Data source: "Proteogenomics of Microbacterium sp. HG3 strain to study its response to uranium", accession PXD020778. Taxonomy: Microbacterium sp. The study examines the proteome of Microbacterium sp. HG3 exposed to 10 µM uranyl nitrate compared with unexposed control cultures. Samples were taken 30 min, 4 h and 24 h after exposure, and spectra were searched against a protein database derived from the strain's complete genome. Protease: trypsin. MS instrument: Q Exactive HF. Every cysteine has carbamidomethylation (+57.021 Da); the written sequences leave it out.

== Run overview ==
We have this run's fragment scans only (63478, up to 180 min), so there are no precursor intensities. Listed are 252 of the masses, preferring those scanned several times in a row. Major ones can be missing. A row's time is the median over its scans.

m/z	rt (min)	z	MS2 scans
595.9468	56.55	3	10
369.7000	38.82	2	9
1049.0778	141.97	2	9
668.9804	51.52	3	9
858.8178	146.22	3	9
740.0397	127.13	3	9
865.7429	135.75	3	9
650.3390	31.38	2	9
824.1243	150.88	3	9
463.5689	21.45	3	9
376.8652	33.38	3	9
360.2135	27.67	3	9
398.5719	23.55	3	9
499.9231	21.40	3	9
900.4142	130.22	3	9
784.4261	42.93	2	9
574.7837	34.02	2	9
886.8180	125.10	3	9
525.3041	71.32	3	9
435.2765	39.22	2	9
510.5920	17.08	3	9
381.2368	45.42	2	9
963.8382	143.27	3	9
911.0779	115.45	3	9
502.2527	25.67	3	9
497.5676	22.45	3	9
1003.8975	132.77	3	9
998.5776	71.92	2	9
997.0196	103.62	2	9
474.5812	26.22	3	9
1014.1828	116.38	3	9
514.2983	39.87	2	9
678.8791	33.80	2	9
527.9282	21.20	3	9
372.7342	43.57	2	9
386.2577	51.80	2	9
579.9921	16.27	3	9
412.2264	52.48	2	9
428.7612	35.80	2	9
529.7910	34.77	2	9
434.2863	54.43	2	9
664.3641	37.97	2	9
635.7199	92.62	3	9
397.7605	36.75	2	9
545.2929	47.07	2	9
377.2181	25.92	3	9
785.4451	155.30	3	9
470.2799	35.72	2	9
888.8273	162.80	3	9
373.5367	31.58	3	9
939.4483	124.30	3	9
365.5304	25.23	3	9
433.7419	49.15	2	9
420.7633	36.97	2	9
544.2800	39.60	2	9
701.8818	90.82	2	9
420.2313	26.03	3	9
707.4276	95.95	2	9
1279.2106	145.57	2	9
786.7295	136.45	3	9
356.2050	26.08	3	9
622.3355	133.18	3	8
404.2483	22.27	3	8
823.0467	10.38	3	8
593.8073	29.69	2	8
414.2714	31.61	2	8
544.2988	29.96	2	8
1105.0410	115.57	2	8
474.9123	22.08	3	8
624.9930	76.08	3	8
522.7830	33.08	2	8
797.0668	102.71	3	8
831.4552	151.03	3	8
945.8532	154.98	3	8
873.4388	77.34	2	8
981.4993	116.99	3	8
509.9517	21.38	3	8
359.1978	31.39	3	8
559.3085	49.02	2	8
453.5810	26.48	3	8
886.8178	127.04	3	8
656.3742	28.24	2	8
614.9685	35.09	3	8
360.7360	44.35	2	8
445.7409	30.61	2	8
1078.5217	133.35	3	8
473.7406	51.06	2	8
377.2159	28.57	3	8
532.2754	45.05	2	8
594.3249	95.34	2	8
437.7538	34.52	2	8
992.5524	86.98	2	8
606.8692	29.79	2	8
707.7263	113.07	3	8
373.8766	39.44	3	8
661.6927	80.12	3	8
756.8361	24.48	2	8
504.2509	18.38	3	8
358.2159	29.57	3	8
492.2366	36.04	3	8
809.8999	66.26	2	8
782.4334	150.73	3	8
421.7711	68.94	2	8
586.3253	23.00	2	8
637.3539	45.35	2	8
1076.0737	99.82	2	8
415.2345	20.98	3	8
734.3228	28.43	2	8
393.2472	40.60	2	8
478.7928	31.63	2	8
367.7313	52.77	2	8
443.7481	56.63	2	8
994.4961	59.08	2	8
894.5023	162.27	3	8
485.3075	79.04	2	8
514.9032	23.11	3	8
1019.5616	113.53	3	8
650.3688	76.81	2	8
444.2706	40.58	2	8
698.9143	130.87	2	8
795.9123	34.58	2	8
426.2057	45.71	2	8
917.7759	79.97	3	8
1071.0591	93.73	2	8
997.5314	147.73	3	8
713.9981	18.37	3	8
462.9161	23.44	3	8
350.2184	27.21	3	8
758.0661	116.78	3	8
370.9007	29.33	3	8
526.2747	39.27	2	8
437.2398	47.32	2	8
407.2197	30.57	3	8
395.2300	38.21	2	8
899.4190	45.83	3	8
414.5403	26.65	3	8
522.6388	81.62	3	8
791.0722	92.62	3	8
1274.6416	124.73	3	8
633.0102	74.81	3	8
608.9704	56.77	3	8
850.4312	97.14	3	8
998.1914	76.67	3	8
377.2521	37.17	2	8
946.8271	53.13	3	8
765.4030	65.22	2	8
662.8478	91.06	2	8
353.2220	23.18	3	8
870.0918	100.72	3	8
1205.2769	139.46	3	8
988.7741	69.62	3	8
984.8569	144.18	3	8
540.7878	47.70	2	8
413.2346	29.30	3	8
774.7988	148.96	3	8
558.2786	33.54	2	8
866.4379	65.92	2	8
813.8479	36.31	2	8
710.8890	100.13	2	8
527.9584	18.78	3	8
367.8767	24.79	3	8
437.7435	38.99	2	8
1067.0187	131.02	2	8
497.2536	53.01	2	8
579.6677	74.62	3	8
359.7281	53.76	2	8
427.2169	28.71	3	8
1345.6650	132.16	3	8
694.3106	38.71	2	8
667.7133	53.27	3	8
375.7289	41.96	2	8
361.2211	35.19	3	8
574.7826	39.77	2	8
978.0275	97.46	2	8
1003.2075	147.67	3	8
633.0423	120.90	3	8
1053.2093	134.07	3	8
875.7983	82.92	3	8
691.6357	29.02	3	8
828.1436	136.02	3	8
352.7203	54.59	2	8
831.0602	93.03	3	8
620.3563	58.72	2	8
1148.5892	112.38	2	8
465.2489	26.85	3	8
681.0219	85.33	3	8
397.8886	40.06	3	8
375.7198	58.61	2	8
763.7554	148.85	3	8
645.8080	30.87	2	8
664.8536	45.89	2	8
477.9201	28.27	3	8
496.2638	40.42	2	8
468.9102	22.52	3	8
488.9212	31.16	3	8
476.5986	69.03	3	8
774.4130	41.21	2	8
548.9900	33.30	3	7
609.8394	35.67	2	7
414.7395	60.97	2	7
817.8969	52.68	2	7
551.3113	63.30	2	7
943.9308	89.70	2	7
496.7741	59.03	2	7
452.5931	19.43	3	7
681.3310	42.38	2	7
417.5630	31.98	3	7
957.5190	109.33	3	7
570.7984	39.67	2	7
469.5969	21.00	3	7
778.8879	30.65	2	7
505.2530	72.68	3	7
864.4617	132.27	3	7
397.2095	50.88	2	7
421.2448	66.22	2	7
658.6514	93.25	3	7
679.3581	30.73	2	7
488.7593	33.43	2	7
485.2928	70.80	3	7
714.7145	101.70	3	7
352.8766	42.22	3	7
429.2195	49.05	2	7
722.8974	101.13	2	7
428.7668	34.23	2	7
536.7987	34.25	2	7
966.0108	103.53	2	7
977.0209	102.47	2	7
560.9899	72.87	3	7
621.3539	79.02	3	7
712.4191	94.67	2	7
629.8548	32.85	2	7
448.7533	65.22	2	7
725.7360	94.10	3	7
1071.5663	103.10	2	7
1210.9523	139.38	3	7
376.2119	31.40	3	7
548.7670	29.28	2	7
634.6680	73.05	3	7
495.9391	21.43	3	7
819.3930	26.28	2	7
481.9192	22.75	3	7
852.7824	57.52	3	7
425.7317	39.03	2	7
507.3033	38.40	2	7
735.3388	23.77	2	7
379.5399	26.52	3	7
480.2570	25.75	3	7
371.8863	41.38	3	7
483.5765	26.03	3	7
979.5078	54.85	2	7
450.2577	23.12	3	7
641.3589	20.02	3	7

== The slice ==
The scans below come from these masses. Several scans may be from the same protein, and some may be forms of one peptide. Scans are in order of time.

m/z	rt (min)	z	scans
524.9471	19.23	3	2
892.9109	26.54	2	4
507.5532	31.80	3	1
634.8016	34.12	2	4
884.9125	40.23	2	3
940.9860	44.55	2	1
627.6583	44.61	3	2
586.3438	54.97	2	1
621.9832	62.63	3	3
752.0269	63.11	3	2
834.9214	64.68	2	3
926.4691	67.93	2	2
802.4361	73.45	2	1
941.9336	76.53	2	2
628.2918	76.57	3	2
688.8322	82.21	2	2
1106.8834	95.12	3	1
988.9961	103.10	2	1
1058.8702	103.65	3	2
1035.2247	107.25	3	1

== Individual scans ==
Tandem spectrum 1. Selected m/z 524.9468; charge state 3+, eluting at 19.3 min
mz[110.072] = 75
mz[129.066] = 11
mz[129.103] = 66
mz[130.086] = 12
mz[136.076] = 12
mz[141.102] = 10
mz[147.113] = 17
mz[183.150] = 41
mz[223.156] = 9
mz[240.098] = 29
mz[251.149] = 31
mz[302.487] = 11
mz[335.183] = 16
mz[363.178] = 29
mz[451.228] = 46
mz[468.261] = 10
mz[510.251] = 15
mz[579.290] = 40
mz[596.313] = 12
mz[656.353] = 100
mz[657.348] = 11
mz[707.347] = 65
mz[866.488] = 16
Candidate: HLAEQQPLPAGHFK
ID confidence: highly likely
Alternative assignments: n/a
Fragment assignments: y6 = 656.353, imm. H = 110.072, y1-H2O = 129.103, b6 = 707.347, b4 = 451.228, b5 = 579.290, b2 = 251.149, int. PAGH = 363.178, y1 = 147.113, y8 = 866.488, y1-NH3 = 130.086, int. AG = 129.066, a2 = 223.156

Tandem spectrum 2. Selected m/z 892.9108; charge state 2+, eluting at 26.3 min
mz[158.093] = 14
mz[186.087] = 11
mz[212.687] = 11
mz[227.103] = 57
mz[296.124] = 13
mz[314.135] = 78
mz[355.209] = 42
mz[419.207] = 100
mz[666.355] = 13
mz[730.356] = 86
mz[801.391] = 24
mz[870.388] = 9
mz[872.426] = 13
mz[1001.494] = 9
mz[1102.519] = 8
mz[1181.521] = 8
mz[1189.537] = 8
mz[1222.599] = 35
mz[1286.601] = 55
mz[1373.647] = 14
Candidate: NAPESPSTEAAPVDPM(ox)R
ID confidence: almost certain
Alternative assignments: n/a
Fragment assignments: y3 = 419.207, y6 = 730.356, int. PES = 314.135, int. PE = 227.103, y12 = 1286.601, y3-CH4SO = 355.209, y12-CH4SO = 1222.599, y7 = 801.391, a2 = 158.093, y13 = 1373.647, y6-CH4SO = 666.355, y8 = 872.426, int. PES-H2O = 296.124, b2 = 186.087, y10 = 1102.519

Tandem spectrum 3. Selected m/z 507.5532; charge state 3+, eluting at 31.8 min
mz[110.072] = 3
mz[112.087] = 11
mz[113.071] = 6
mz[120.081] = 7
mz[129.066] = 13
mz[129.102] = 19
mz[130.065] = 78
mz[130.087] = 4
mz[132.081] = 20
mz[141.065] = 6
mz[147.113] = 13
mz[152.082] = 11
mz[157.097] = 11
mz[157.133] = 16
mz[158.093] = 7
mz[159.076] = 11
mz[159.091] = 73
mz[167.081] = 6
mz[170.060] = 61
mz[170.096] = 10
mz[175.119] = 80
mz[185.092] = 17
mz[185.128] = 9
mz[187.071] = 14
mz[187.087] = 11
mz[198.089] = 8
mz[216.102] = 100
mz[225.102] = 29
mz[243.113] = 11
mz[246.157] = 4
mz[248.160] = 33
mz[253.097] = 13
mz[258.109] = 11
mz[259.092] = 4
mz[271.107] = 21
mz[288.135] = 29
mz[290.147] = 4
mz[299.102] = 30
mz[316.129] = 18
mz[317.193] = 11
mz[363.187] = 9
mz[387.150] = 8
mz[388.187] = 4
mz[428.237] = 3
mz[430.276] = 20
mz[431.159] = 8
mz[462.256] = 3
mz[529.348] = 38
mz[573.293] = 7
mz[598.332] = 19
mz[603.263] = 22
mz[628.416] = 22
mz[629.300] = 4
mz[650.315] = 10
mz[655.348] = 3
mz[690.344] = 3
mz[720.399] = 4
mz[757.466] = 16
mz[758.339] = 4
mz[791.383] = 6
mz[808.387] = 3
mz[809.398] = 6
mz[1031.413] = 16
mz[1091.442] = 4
Candidate: WEPSMDEAERDR
ID confidence: highly likely
Alternative assignments: n/a
Fragment assignments: y1 = 175.119, imm. W = 159.091, a2 = 288.135, y10²⁺ = 603.263, b2 = 316.129, imm. R-NH3 = 112.087, int. PSMD = 431.159, y1-NH3 = 158.093, y9-NH3 = 1091.442, y6-NH3 = 758.339, y5-NH3 = 629.300, y2 = 290.147, y6²⁺ = 388.187, y3-H2O = 428.237
Another precursor seems to contribute: ALREQLGTGMVDTK (3+, m/z 506.94): y1 = 147.113, b2 = 185.128, y2 = 248.160, y3 = 363.187, y4 = 462.256, b5 = 598.332, y6 = 650.315, y8 = 808.387

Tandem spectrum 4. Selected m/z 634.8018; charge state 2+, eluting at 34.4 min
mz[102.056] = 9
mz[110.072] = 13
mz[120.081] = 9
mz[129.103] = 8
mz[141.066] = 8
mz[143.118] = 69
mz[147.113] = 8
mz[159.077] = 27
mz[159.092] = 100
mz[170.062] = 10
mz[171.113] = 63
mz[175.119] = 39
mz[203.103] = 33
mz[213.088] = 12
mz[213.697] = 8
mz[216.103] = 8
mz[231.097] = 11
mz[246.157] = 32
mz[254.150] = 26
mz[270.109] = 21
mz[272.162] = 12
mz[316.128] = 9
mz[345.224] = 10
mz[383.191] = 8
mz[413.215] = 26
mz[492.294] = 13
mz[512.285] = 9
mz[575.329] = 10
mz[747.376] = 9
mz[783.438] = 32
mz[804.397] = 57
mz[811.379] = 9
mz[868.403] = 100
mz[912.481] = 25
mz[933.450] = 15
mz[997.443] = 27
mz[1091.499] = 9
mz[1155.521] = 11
Candidate: LGTEGGDM(ox)FVAR
ID confidence: almost certain
Alternative assignments: n/a
Fragment assignments: y8 = 868.403, a2 = 143.118, b2 = 171.113, y8-CH4SO = 804.397, y1 = 175.119, int. TE-CO = 203.103, y2 = 246.157, y9 = 997.443, int. GT = 159.077, b3-H2O = 254.150, y9-CH4SO = 933.450, y4 = 492.294, int. TE-H2O = 213.088, b3 = 272.162, y11 = 1155.521, int. TE = 231.097, y3 = 345.224, y5-CH4SO = 575.329, y7-CH4SO = 747.376, y7 = 811.379, imm. E = 102.056, imm. F = 120.081, int. GT-H2O = 141.066, b4-H2O = 383.191

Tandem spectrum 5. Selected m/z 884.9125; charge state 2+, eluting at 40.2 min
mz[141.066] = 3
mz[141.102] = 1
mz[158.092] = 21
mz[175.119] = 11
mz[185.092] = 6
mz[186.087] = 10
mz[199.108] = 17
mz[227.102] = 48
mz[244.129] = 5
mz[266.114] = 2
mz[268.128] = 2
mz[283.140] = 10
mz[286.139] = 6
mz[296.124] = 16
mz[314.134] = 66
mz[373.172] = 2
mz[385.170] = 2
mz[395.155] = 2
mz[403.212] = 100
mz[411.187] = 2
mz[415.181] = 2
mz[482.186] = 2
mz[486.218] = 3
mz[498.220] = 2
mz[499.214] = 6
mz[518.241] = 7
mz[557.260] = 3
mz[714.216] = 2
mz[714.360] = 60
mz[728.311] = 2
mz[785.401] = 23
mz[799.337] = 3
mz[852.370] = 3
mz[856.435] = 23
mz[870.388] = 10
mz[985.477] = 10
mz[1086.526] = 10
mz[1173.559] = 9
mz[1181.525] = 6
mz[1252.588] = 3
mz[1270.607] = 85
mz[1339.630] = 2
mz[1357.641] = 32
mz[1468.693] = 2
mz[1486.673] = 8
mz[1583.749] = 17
Compared with scan 2, this peptide measures about 16.00 Da lighter. Recurring here: scan 2's b2. Moved by the same mass: scan 2's y3 to 403.212, y6 to 714.360, y7 to 785.401, y8 to 856.435, y10 to 1086.526.
Candidate: NAPESPSTEAAPVDPMR
ID confidence: almost certain
Alternative assignments: n/a
Fragment assignments: y3 = 403.212, y12 = 1270.607, int. PES = 314.134, y6 = 714.360, int. PE = 227.102, y13 = 1357.641, y8 = 856.435, y7 = 785.401, a2 = 158.092, int. PE-CO = 199.108, y15 = 1583.749, int. PES-H2O = 296.124, y1 = 175.119, b3 = 283.140, y9 = 985.477, y10 = 1086.526, b2 = 186.087, y11 = 1173.559, y14 = 1486.673, y4 = 518.241, b5 = 499.214, int. SP = 185.092, int. PST = 286.139, y12-H2O = 1252.588, int. PSTEAA = 557.260, int. PSTEA = 486.218, int. PSTE = 415.181, int. SPST = 373.172, int. PESPS = 498.220, y13-H2O = 1339.630, b4-NH3 = 395.155, b5-NH3 = 482.186, b3-NH3 = 266.114, int. PESP = 411.187, int. APES = 385.170, int. PST-H2O = 268.128

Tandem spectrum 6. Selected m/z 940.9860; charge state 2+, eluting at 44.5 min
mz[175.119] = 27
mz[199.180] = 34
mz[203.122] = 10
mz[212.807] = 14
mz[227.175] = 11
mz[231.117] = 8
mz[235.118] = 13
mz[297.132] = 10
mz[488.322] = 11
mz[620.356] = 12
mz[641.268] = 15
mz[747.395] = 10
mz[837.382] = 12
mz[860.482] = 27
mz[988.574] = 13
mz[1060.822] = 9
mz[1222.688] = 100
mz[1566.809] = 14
Candidate: QWQTDPHKLSGDIISR
ID confidence: highly likely
Alternative assignments: n/a
Fragment assignments: y11 = 1222.688, int. II-CO = 199.180, y8 = 860.482, y1 = 175.119, b5-H2O = 641.268, y14 = 1566.809, int. PH = 235.118, y9 = 988.574, y4 = 488.322, int. II = 227.175, y7 = 747.395, b2-H2O = 297.132

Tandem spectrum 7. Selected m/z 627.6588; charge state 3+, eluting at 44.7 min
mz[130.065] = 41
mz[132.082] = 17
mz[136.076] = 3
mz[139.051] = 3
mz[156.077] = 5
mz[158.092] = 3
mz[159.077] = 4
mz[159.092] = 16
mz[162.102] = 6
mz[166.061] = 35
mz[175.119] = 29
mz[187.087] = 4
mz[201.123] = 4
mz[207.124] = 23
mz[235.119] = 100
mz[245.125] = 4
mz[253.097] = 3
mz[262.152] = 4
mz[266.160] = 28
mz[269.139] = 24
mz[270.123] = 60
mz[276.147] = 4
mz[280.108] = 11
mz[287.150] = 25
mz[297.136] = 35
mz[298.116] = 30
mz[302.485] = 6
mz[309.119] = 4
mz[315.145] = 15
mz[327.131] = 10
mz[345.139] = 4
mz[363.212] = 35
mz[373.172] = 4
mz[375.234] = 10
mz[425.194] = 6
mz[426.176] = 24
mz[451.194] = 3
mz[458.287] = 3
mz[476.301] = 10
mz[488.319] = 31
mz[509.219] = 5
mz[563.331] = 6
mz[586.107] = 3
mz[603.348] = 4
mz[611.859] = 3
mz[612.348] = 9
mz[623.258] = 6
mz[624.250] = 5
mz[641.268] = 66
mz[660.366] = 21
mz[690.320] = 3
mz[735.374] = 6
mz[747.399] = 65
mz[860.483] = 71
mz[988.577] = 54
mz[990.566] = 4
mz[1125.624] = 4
The same neutral mass as scan 6, in a different charge state and at about the same time. Shared peaks include scan 6's y1, y4, y7, y8 and y9.
Candidate: QWQTDPHKLSGDIISR
ID confidence: almost certain
Alternative assignments: n/a
Fragment assignments: int. PH = 235.119, y8 = 860.483, b5-H2O = 641.268, y7 = 747.399, y9 = 988.577, b2-H2O = 297.136, int. PHK = 363.212, y4 = 488.319, b2-NH3 = 298.116, y1 = 175.119, int. HK = 266.160, a2 = 287.150, b3-NH3 = 426.176, int. PH-CO = 207.124, y6 = 660.366, imm. W = 159.092, b2 = 315.145, int. QTD-H2O = 327.131, int. PHKL = 476.301, y3 = 375.234, y10²⁺ = 563.331, b3-H2O = 425.194, y2 = 262.152, int. QTD = 345.139, y5 = 603.348, y2-NH3 = 245.125, y10 = 1125.624, int. LSGD = 373.172, int. LS = 201.123, int. TDPH = 451.194, y1-NH3 = 158.092

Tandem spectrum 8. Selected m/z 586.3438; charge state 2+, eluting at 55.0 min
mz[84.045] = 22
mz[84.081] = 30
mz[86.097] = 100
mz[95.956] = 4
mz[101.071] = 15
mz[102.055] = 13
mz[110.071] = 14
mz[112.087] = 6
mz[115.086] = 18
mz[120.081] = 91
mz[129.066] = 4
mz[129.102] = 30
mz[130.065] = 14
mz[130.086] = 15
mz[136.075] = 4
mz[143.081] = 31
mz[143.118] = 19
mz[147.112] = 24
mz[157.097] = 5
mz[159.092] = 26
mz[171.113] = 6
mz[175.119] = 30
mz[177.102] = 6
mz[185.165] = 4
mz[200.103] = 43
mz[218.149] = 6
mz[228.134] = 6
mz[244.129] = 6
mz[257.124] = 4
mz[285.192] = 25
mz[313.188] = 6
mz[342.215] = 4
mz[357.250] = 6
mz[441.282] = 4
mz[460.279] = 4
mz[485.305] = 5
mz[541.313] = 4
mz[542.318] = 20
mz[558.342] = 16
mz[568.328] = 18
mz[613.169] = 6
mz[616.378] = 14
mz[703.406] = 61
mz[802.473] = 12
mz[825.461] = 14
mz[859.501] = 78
Candidate: AAGLGVSGVLTAR
ID confidence: almost certain
Alternative assignments: n/a
Protein: Uncharacterized protein (NMQ05_14275, A0ACD4B3S5, Microbacterium maritypicum)
Fragment assignments: imm. L/I = 86.097, y9 = 859.501, y7 = 703.406, b3 = 200.103, b2 = 143.081, int. GV-CO = 129.102, y1 = 175.119, a4 = 285.192, y12-NH3²⁺ = 542.318, int. GL-CO = 143.118, a2 = 115.086, int. AG-CO = 101.071, y6 = 616.378, y8 = 802.473, int. GLG = 228.134, b4 = 313.188, int. GL = 171.113, int. GVS = 244.129, imm. R-NH3 = 112.087, int. GV = 157.097, int. AG = 129.066

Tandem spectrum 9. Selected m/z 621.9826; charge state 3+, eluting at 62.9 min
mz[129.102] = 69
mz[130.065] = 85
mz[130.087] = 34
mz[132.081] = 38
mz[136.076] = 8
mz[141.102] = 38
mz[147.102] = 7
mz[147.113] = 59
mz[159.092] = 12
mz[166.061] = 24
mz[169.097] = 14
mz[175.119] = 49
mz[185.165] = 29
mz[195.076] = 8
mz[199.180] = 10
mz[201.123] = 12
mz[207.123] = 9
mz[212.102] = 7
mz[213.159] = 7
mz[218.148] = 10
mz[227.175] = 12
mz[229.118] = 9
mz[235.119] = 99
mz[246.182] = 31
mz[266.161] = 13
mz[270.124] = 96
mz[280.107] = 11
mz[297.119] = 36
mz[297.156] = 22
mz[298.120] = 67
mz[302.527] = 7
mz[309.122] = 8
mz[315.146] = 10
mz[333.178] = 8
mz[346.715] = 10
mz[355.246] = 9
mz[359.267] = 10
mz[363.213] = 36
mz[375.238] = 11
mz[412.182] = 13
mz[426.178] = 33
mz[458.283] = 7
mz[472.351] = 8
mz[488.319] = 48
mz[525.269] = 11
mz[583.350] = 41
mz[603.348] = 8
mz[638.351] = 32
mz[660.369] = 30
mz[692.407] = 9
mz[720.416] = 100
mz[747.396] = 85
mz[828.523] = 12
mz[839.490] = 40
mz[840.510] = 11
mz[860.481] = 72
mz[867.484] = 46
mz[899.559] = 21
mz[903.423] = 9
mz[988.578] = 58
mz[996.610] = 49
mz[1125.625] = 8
Compared with scan 7, this peptide measures about 17.03 Da lighter. The peaks in common include that scan's y3, y4, y5, y6, y7, y8, y9 and y10. Shifted by that mass: that scan's b2 to 298.120.
Candidate: (pyro)-QWQTDPHKLSGDIISR
ID confidence: almost certain
Alternative assignments: n/a
Fragment assignments: a2 = 270.124, y7 = 747.396, y8 = 860.481, b2 = 298.120, y9 = 988.578, y1 = 175.119, y4 = 488.319, int. PHK = 363.213, b3 = 426.178, y6 = 660.369, imm. W = 159.092, b2-H2O = 280.107, y3 = 375.238, y10 = 1125.625, y5 = 603.348

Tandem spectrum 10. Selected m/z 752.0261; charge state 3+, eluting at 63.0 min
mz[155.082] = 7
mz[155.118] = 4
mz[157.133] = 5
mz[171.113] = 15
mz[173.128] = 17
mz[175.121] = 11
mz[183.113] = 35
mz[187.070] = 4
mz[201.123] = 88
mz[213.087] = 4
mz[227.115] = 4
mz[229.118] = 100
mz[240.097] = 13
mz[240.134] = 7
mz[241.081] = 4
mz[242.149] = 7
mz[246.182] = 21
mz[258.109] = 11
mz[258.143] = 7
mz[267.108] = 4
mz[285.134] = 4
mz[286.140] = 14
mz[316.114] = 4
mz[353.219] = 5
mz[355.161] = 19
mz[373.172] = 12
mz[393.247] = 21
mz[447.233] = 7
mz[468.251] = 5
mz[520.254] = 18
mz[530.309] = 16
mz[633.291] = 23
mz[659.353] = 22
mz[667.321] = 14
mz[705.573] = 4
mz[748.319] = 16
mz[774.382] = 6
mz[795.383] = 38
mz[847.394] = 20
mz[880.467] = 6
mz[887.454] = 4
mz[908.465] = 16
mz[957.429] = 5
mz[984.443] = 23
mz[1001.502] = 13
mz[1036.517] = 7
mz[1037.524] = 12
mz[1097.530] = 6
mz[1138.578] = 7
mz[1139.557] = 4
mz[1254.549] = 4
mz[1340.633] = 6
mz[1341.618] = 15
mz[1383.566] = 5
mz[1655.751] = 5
Candidate: IDLGSIDAESDHNLDEHFVK
ID confidence: almost certain
Alternative assignments: n/a
Fragment assignments: b2 = 229.118, a2 = 201.123, y5 = 659.353, y2 = 246.182, y3 = 393.247, y4 = 530.309, int. LG = 171.113, int. DLG = 286.140, y8 = 1001.502, int. DLGS = 373.172, int. LGS = 258.143, int. LGS-H2O = 240.134, y9 = 1138.578, y11 = 1340.633, y6 = 774.382, y14 = 1655.751, b5-H2O = 468.251, int. EH = 267.108, int. HF = 285.134, y7 = 887.454, int. DAE = 316.114, int. DA = 187.070

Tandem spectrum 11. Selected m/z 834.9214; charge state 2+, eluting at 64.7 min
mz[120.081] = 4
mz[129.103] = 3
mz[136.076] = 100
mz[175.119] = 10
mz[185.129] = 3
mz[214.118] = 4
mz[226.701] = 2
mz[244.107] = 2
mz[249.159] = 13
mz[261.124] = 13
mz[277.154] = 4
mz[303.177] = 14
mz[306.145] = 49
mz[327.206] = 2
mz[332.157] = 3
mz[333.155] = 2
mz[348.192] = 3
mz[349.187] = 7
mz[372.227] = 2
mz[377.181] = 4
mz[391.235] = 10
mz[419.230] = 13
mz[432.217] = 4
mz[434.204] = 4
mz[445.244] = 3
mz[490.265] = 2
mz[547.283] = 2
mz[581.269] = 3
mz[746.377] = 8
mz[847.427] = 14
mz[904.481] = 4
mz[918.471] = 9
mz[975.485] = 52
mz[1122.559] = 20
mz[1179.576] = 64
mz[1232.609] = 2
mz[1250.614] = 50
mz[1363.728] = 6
Candidate: AAYIAGFGATSNLEAGR
ID confidence: almost certain
Alternative assignments: n/a
Protein: Nicotinate phosphoribosyltransferase (MLI01_11820, A0A4Y4B7V3, Microbacterium maritypicum)
Fragment assignments: imm. Y = 136.076, y12 = 1179.576, y10 = 975.485, y13 = 1250.614, b3 = 306.145, y11 = 1122.559, y8 = 847.427, y3 = 303.177, b4 = 419.230, int. YI-CO = 249.159, a4 = 391.235, y1 = 175.119, y9 = 918.471, y7 = 746.377, int. FGAT = 377.181, int. YI = 277.154, imm. F = 120.081, y4 = 432.217, int. IA = 185.129, int. AYI = 348.192, y13-H2O = 1232.609, int. AGFG = 333.155, b6 = 547.283, b5 = 490.265

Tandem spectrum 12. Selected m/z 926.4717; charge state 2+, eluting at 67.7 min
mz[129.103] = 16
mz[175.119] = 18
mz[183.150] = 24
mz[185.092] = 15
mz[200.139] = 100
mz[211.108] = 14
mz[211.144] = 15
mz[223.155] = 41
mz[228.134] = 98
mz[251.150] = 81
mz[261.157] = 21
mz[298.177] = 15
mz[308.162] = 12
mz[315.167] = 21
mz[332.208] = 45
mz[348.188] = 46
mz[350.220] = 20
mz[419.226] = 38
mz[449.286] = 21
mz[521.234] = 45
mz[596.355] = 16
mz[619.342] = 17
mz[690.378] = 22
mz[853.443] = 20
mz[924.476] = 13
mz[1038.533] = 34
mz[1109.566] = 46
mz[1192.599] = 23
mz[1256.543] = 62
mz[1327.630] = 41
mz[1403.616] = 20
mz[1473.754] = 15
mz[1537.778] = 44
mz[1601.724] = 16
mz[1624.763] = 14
Candidate: NISPLAM(ox)ANAYATVASGGK
ID confidence: almost certain
Alternative assignments: n/a
Fragment assignments: a2 = 200.139, b2 = 228.134, y4 = 348.188, y12 = 1109.566, y16 = 1537.778, y14 = 1327.630, y5 = 419.226, y11 = 1038.533, int. PL-CO = 183.150, y13-CH4SO = 1192.599, y8 = 690.378, b3 = 315.167, y3 = 261.157, y9 = 853.443, y7 = 619.342, y1-H2O = 129.103, int. PL = 211.144, int. SP = 185.092, int. ISP = 298.177, b2-NH3 = 211.108, y10 = 924.476

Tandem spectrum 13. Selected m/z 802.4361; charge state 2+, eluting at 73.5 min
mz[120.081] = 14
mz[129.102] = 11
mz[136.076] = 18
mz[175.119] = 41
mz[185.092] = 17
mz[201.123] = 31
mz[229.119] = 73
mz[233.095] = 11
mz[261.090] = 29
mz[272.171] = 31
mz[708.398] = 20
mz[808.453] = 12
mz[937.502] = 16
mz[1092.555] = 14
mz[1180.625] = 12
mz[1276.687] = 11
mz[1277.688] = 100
Candidate: IDVPSGVEVHWLPR
ID confidence: highly likely
Alternative assignments: n/a
Fragment assignments: b2 = 229.119, y1 = 175.119, a2 = 201.123, y2 = 272.171, y5 = 708.398, int. PS = 185.092, y11 = 1276.687

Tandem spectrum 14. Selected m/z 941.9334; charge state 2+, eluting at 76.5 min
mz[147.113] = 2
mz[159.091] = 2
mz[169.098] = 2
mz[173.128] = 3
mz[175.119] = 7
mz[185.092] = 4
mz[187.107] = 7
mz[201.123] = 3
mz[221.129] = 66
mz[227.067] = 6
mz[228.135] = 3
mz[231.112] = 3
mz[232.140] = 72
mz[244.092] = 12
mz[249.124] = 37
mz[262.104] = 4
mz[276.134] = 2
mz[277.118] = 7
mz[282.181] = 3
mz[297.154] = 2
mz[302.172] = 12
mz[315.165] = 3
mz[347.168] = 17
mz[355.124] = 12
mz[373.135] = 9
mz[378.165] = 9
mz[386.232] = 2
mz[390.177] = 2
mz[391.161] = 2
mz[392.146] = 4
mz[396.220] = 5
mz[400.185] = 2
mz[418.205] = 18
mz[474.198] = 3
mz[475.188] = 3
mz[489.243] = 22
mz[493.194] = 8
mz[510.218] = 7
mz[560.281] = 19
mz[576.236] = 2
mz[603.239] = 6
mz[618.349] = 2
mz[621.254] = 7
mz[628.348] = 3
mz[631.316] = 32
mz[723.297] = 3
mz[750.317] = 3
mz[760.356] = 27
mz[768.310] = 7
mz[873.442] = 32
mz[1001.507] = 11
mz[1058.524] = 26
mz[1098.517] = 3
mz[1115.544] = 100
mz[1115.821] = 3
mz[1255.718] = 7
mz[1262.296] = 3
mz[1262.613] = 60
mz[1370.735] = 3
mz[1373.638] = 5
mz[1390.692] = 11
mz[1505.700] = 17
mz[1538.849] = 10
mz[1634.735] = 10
Candidate: TFEDQFGGQLEAAAADGR
ID confidence: almost certain
Alternative assignments: n/a
Fragment assignments: y12 = 1115.544, y2 = 232.140, a2 = 221.129, y13 = 1262.613, b2 = 249.124, y9 = 873.442, y7 = 631.316, y8 = 760.356, y11 = 1058.524, y5 = 489.243, y6 = 560.281, y4 = 418.205, y15 = 1505.700, y3 = 347.168, int. EDQ-H2O = 355.124, int. DQ = 244.092, y10 = 1001.507, y16 = 1634.735, int. EDQ = 373.135, b3 = 378.165, b4 = 493.194, int. FE = 277.118, y1 = 175.119, b5 = 621.254, b5-H2O = 603.239, y14-NH3 = 1373.638, int. FED = 392.146, b2-H2O = 231.112, b6-H2O = 750.317, y12-NH3 = 1098.517, b4-H2O = 475.188, int. QF = 276.134, int. DQF = 391.161, int. QFGG = 390.177

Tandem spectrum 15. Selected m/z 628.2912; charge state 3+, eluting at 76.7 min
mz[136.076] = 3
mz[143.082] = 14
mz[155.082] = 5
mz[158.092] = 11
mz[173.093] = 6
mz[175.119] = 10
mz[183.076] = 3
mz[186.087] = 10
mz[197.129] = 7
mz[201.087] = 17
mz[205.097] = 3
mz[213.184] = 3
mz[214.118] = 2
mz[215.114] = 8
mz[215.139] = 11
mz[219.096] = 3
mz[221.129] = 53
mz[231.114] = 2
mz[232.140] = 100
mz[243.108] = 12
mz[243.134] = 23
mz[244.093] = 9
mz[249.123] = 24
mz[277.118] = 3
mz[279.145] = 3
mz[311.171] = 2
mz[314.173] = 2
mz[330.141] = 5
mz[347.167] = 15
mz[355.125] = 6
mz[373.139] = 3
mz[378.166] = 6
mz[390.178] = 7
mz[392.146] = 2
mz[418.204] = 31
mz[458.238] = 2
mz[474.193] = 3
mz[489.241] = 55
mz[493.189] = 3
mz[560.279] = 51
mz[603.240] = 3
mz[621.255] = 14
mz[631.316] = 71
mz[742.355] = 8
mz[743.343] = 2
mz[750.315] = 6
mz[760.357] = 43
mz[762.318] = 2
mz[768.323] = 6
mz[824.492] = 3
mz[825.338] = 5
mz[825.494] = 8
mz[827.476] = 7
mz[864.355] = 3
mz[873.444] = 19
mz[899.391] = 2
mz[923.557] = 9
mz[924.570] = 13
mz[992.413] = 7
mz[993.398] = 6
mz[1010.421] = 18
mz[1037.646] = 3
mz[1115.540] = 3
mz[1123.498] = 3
Same neutral mass as scan 14, at another charge and at about the same time. Recurring here: scan 14's y3, y4, y5, y6, y7, y8, y9 and y12.
Candidate: TFEDQFGGQLEAAAADGR
ID confidence: almost certain
Alternative assignments: n/a
Fragment assignments: y2 = 232.140, y7 = 631.316, y5 = 489.241, a2 = 221.129, y6 = 560.279, y8 = 760.357, y4 = 418.204, b2 = 249.123, int. LE = 243.134, y9 = 873.444, b9 = 1010.421, int. EA = 201.087, y3 = 347.167, b5 = 621.255, int. AA = 143.082, int. GGQ = 243.108, int. LE-CO = 215.139, y1-NH3 = 158.092, int. GQ = 186.087, y1 = 175.119, int. DQ = 244.093, y8-H2O = 742.355, y2-NH3 = 215.114, int. QFGG = 390.178, b9-H2O = 992.413, int. EA-CO = 173.093, b6 = 768.323, b9-NH3 = 993.398, b6-H2O = 750.315, b3 = 378.166, y3-NH3 = 330.141, b7 = 825.338, b5-H2O = 603.240, b4 = 493.189, b10 = 1123.498, int. FG = 205.097, int. EA-H2O = 183.076, b8-H2O = 864.355, int. FE = 277.118, y12 = 1115.540, int. FED = 392.146, int. LEA = 314.173, b2-H2O = 231.114, int. AAA = 214.118

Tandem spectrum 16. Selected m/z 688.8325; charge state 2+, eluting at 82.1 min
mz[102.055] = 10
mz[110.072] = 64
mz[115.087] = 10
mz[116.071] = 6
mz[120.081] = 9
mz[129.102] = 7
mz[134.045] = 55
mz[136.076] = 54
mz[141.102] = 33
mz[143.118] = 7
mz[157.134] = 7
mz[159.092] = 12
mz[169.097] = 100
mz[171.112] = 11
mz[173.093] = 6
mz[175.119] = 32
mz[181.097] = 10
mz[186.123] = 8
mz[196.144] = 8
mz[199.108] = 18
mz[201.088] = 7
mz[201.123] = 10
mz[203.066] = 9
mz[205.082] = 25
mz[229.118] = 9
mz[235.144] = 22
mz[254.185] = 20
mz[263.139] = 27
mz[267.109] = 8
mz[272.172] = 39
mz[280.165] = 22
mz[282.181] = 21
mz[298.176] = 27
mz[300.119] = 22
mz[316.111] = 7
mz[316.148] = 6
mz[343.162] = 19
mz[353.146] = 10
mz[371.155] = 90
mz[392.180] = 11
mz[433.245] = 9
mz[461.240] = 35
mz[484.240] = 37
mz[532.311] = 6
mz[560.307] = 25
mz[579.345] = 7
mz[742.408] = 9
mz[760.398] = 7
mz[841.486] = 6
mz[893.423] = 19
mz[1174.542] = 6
Candidate: SDPAIPTVYVEAD
ID confidence: almost certain
Alternative assignments: n/a
Protein: Nicotinate phosphoribosyltransferase (MLI01_11820, A0A4Y4B7V3, Microbacterium maritypicum)
Fragment assignments: b4 = 371.155, y1 = 134.045, imm. Y = 136.076, b5 = 484.240, int. PTVY = 461.240, int. PTV = 298.176, y2 = 205.082, int. PTVYV = 560.307, int. PTV-H2O = 280.165, b3 = 300.119, int. PAI = 282.181, a4 = 343.162, y8 = 893.423, int. YVE = 392.180, b4-H2O = 353.146, imm. E = 102.055, b2 = 203.066, int. PAIPTV = 579.345, y3-H2O = 316.111

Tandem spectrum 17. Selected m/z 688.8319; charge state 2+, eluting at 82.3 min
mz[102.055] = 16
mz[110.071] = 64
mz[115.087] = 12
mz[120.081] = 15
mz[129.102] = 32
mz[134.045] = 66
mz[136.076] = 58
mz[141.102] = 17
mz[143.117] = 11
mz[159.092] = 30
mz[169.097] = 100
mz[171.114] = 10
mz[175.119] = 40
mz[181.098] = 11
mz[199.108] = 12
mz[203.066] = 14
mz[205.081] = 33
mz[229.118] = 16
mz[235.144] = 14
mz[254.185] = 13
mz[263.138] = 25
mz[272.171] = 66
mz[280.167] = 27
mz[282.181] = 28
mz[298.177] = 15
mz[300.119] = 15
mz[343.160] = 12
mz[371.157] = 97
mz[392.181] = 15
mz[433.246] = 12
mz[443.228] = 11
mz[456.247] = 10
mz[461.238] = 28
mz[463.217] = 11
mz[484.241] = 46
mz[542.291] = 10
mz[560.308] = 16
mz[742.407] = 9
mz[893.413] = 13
The same precursor as scan 16 and at about the same time. The peaks in common include scan 16's b2, b3, b4, b5, y1 and y2.
Candidate: SDPAIPTVYVEAD
ID confidence: almost certain
Alternative assignments: n/a
Protein: Nicotinate phosphoribosyltransferase (MLI01_11820, A0A4Y4B7V3, Microbacterium maritypicum)
Fragment assignments: b4 = 371.157, y1 = 134.045, imm. Y = 136.076, b5 = 484.241, y2 = 205.081, int. PAI = 282.181, int. PTVY = 461.238, int. PTV-H2O = 280.167, imm. E = 102.055, int. PTVYV = 560.308, int. YVE = 392.181, int. PTV = 298.177, b3 = 300.119, b2 = 203.066, a4 = 343.160, int. YVEA = 463.217, a5 = 456.247

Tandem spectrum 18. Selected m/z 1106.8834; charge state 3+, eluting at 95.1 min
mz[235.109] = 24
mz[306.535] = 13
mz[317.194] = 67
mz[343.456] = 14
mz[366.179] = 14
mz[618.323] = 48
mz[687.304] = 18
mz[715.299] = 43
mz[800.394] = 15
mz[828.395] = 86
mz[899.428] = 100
Candidate: SFIDDHLAPTGVISEGDFDRVVITDSVDAAR at M+1
ID confidence: about even
Alternative assignments: n/a
Fragment assignments: b8 = 899.428, b7 = 828.395, y3 = 317.194, y6 = 618.323, b2 = 235.109, a7 = 800.394, int. DHL = 366.179

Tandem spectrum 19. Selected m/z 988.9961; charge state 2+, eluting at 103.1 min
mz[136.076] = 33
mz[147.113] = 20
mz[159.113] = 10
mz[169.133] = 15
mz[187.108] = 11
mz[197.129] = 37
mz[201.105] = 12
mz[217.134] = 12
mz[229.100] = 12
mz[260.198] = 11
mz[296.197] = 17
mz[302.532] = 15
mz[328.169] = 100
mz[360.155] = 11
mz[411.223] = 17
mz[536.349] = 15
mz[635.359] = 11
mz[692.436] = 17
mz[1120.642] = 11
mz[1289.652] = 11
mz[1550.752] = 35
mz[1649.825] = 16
Candidate: MPVVDDEADDVVGVLYLK
ID confidence: highly likely
Alternative assignments: n/a
Fragment assignments: b3 = 328.169, int. PV = 197.129, y14 = 1550.752, imm. Y = 136.076, y1 = 147.113, int. PVV = 296.197, int. PVVD = 411.223, y6 = 692.436, y15 = 1649.825, int. PV-CO = 169.133, y4 = 536.349, a2 = 201.105, b2 = 229.100, y10 = 1120.642, y2 = 260.198

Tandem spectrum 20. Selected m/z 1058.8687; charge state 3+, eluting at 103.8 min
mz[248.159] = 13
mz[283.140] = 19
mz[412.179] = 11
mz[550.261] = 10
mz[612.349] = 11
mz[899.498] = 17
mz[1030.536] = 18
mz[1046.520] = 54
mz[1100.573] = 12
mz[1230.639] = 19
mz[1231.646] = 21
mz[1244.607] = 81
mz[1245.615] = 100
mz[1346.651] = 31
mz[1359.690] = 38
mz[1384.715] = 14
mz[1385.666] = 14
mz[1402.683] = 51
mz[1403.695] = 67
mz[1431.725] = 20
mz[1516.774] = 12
Candidate: RVGEAVSSLMSIEAQTIGTPTPSVVDDWTK
ID confidence: highly likely
Alternative assignments: n/a
Fragment assignments: y11 13C = 1245.615, y11 = 1244.607, y13 13C = 1403.695, y9 = 1046.520, y13 = 1402.683, b13 = 1359.690, b12 13C = 1231.646, y27²⁺ = 1431.725, b12 = 1230.639, b10 = 1030.536, b9 = 899.498, y13-NH3 = 1385.666, y2 = 248.159, b6 = 612.349

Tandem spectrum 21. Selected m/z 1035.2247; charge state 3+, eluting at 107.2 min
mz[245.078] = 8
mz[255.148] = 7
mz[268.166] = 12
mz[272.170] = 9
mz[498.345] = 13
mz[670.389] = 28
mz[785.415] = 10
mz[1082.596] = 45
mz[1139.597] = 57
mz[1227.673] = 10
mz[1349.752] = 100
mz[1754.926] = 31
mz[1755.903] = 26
Candidate: KATELGPSSLGSVIDEGLPLGPTVDGDLLPR
ID confidence: highly likely
Alternative assignments: n/a
Fragment assignments: y13 = 1349.752, y11 = 1139.597, y10 = 1082.596, b18 = 1754.926, y6 = 670.389, y4 = 498.345, int. LGP = 268.166, b13 = 1227.673, y7 = 785.415, y2 = 272.170, int. DE = 245.078, y2-NH3 = 255.148

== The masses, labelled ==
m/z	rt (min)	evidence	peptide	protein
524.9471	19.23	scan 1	HLAEQQPLPAGHFK	-
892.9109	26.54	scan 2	NAPESPSTEAAPVDPM(ox)R	-
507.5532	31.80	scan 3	WEPSMDEAERDR	-
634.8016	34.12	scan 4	LGTEGGDM(ox)FVAR	-
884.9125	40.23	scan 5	NAPESPSTEAAPVDPMR	-
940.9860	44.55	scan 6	QWQTDPHKLSGDIISR	-
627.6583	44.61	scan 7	QWQTDPHKLSGDIISR	-
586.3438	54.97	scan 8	AAGLGVSGVLTAR	Uncharacterized protein (A0ACD4B3S5)
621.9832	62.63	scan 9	(pyro)-QWQTDPHKLSGDIISR	-
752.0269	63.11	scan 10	IDLGSIDAESDHNLDEHFVK	-
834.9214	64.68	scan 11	AAYIAGFGATSNLEAGR	Nicotinate phosphoribosyltransferase (A0A4Y4B7V3)
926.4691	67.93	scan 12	NISPLAM(ox)ANAYATVASGGK	-
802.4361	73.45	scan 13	IDVPSGVEVHWLPR	-
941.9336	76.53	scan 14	TFEDQFGGQLEAAAADGR	-
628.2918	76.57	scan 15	TFEDQFGGQLEAAAADGR	-
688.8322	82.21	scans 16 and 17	SDPAIPTVYVEAD	Nicotinate phosphoribosyltransferase (A0A4Y4B7V3)
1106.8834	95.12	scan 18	SFIDDHLAPTGVISEGDFDRVVITDSVDAAR at M+1 (uncertain)	-
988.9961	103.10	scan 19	MPVVDDEADDVVGVLYLK	-
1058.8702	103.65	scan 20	RVGEAVSSLMSIEAQTIGTPTPSVVDDWTK	-
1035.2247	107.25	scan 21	KATELGPSSLGSVIDEGLPLGPTVDGDLLPR	-

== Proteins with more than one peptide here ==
- Scans 11, 16 and 17: 2 peptides of Nicotinate phosphoribosyltransferase (MLI01_11820, A0A4Y4B7V3, Microbacterium maritypicum). These scans cover residues 171-187 and 429-441 of its 441 residues.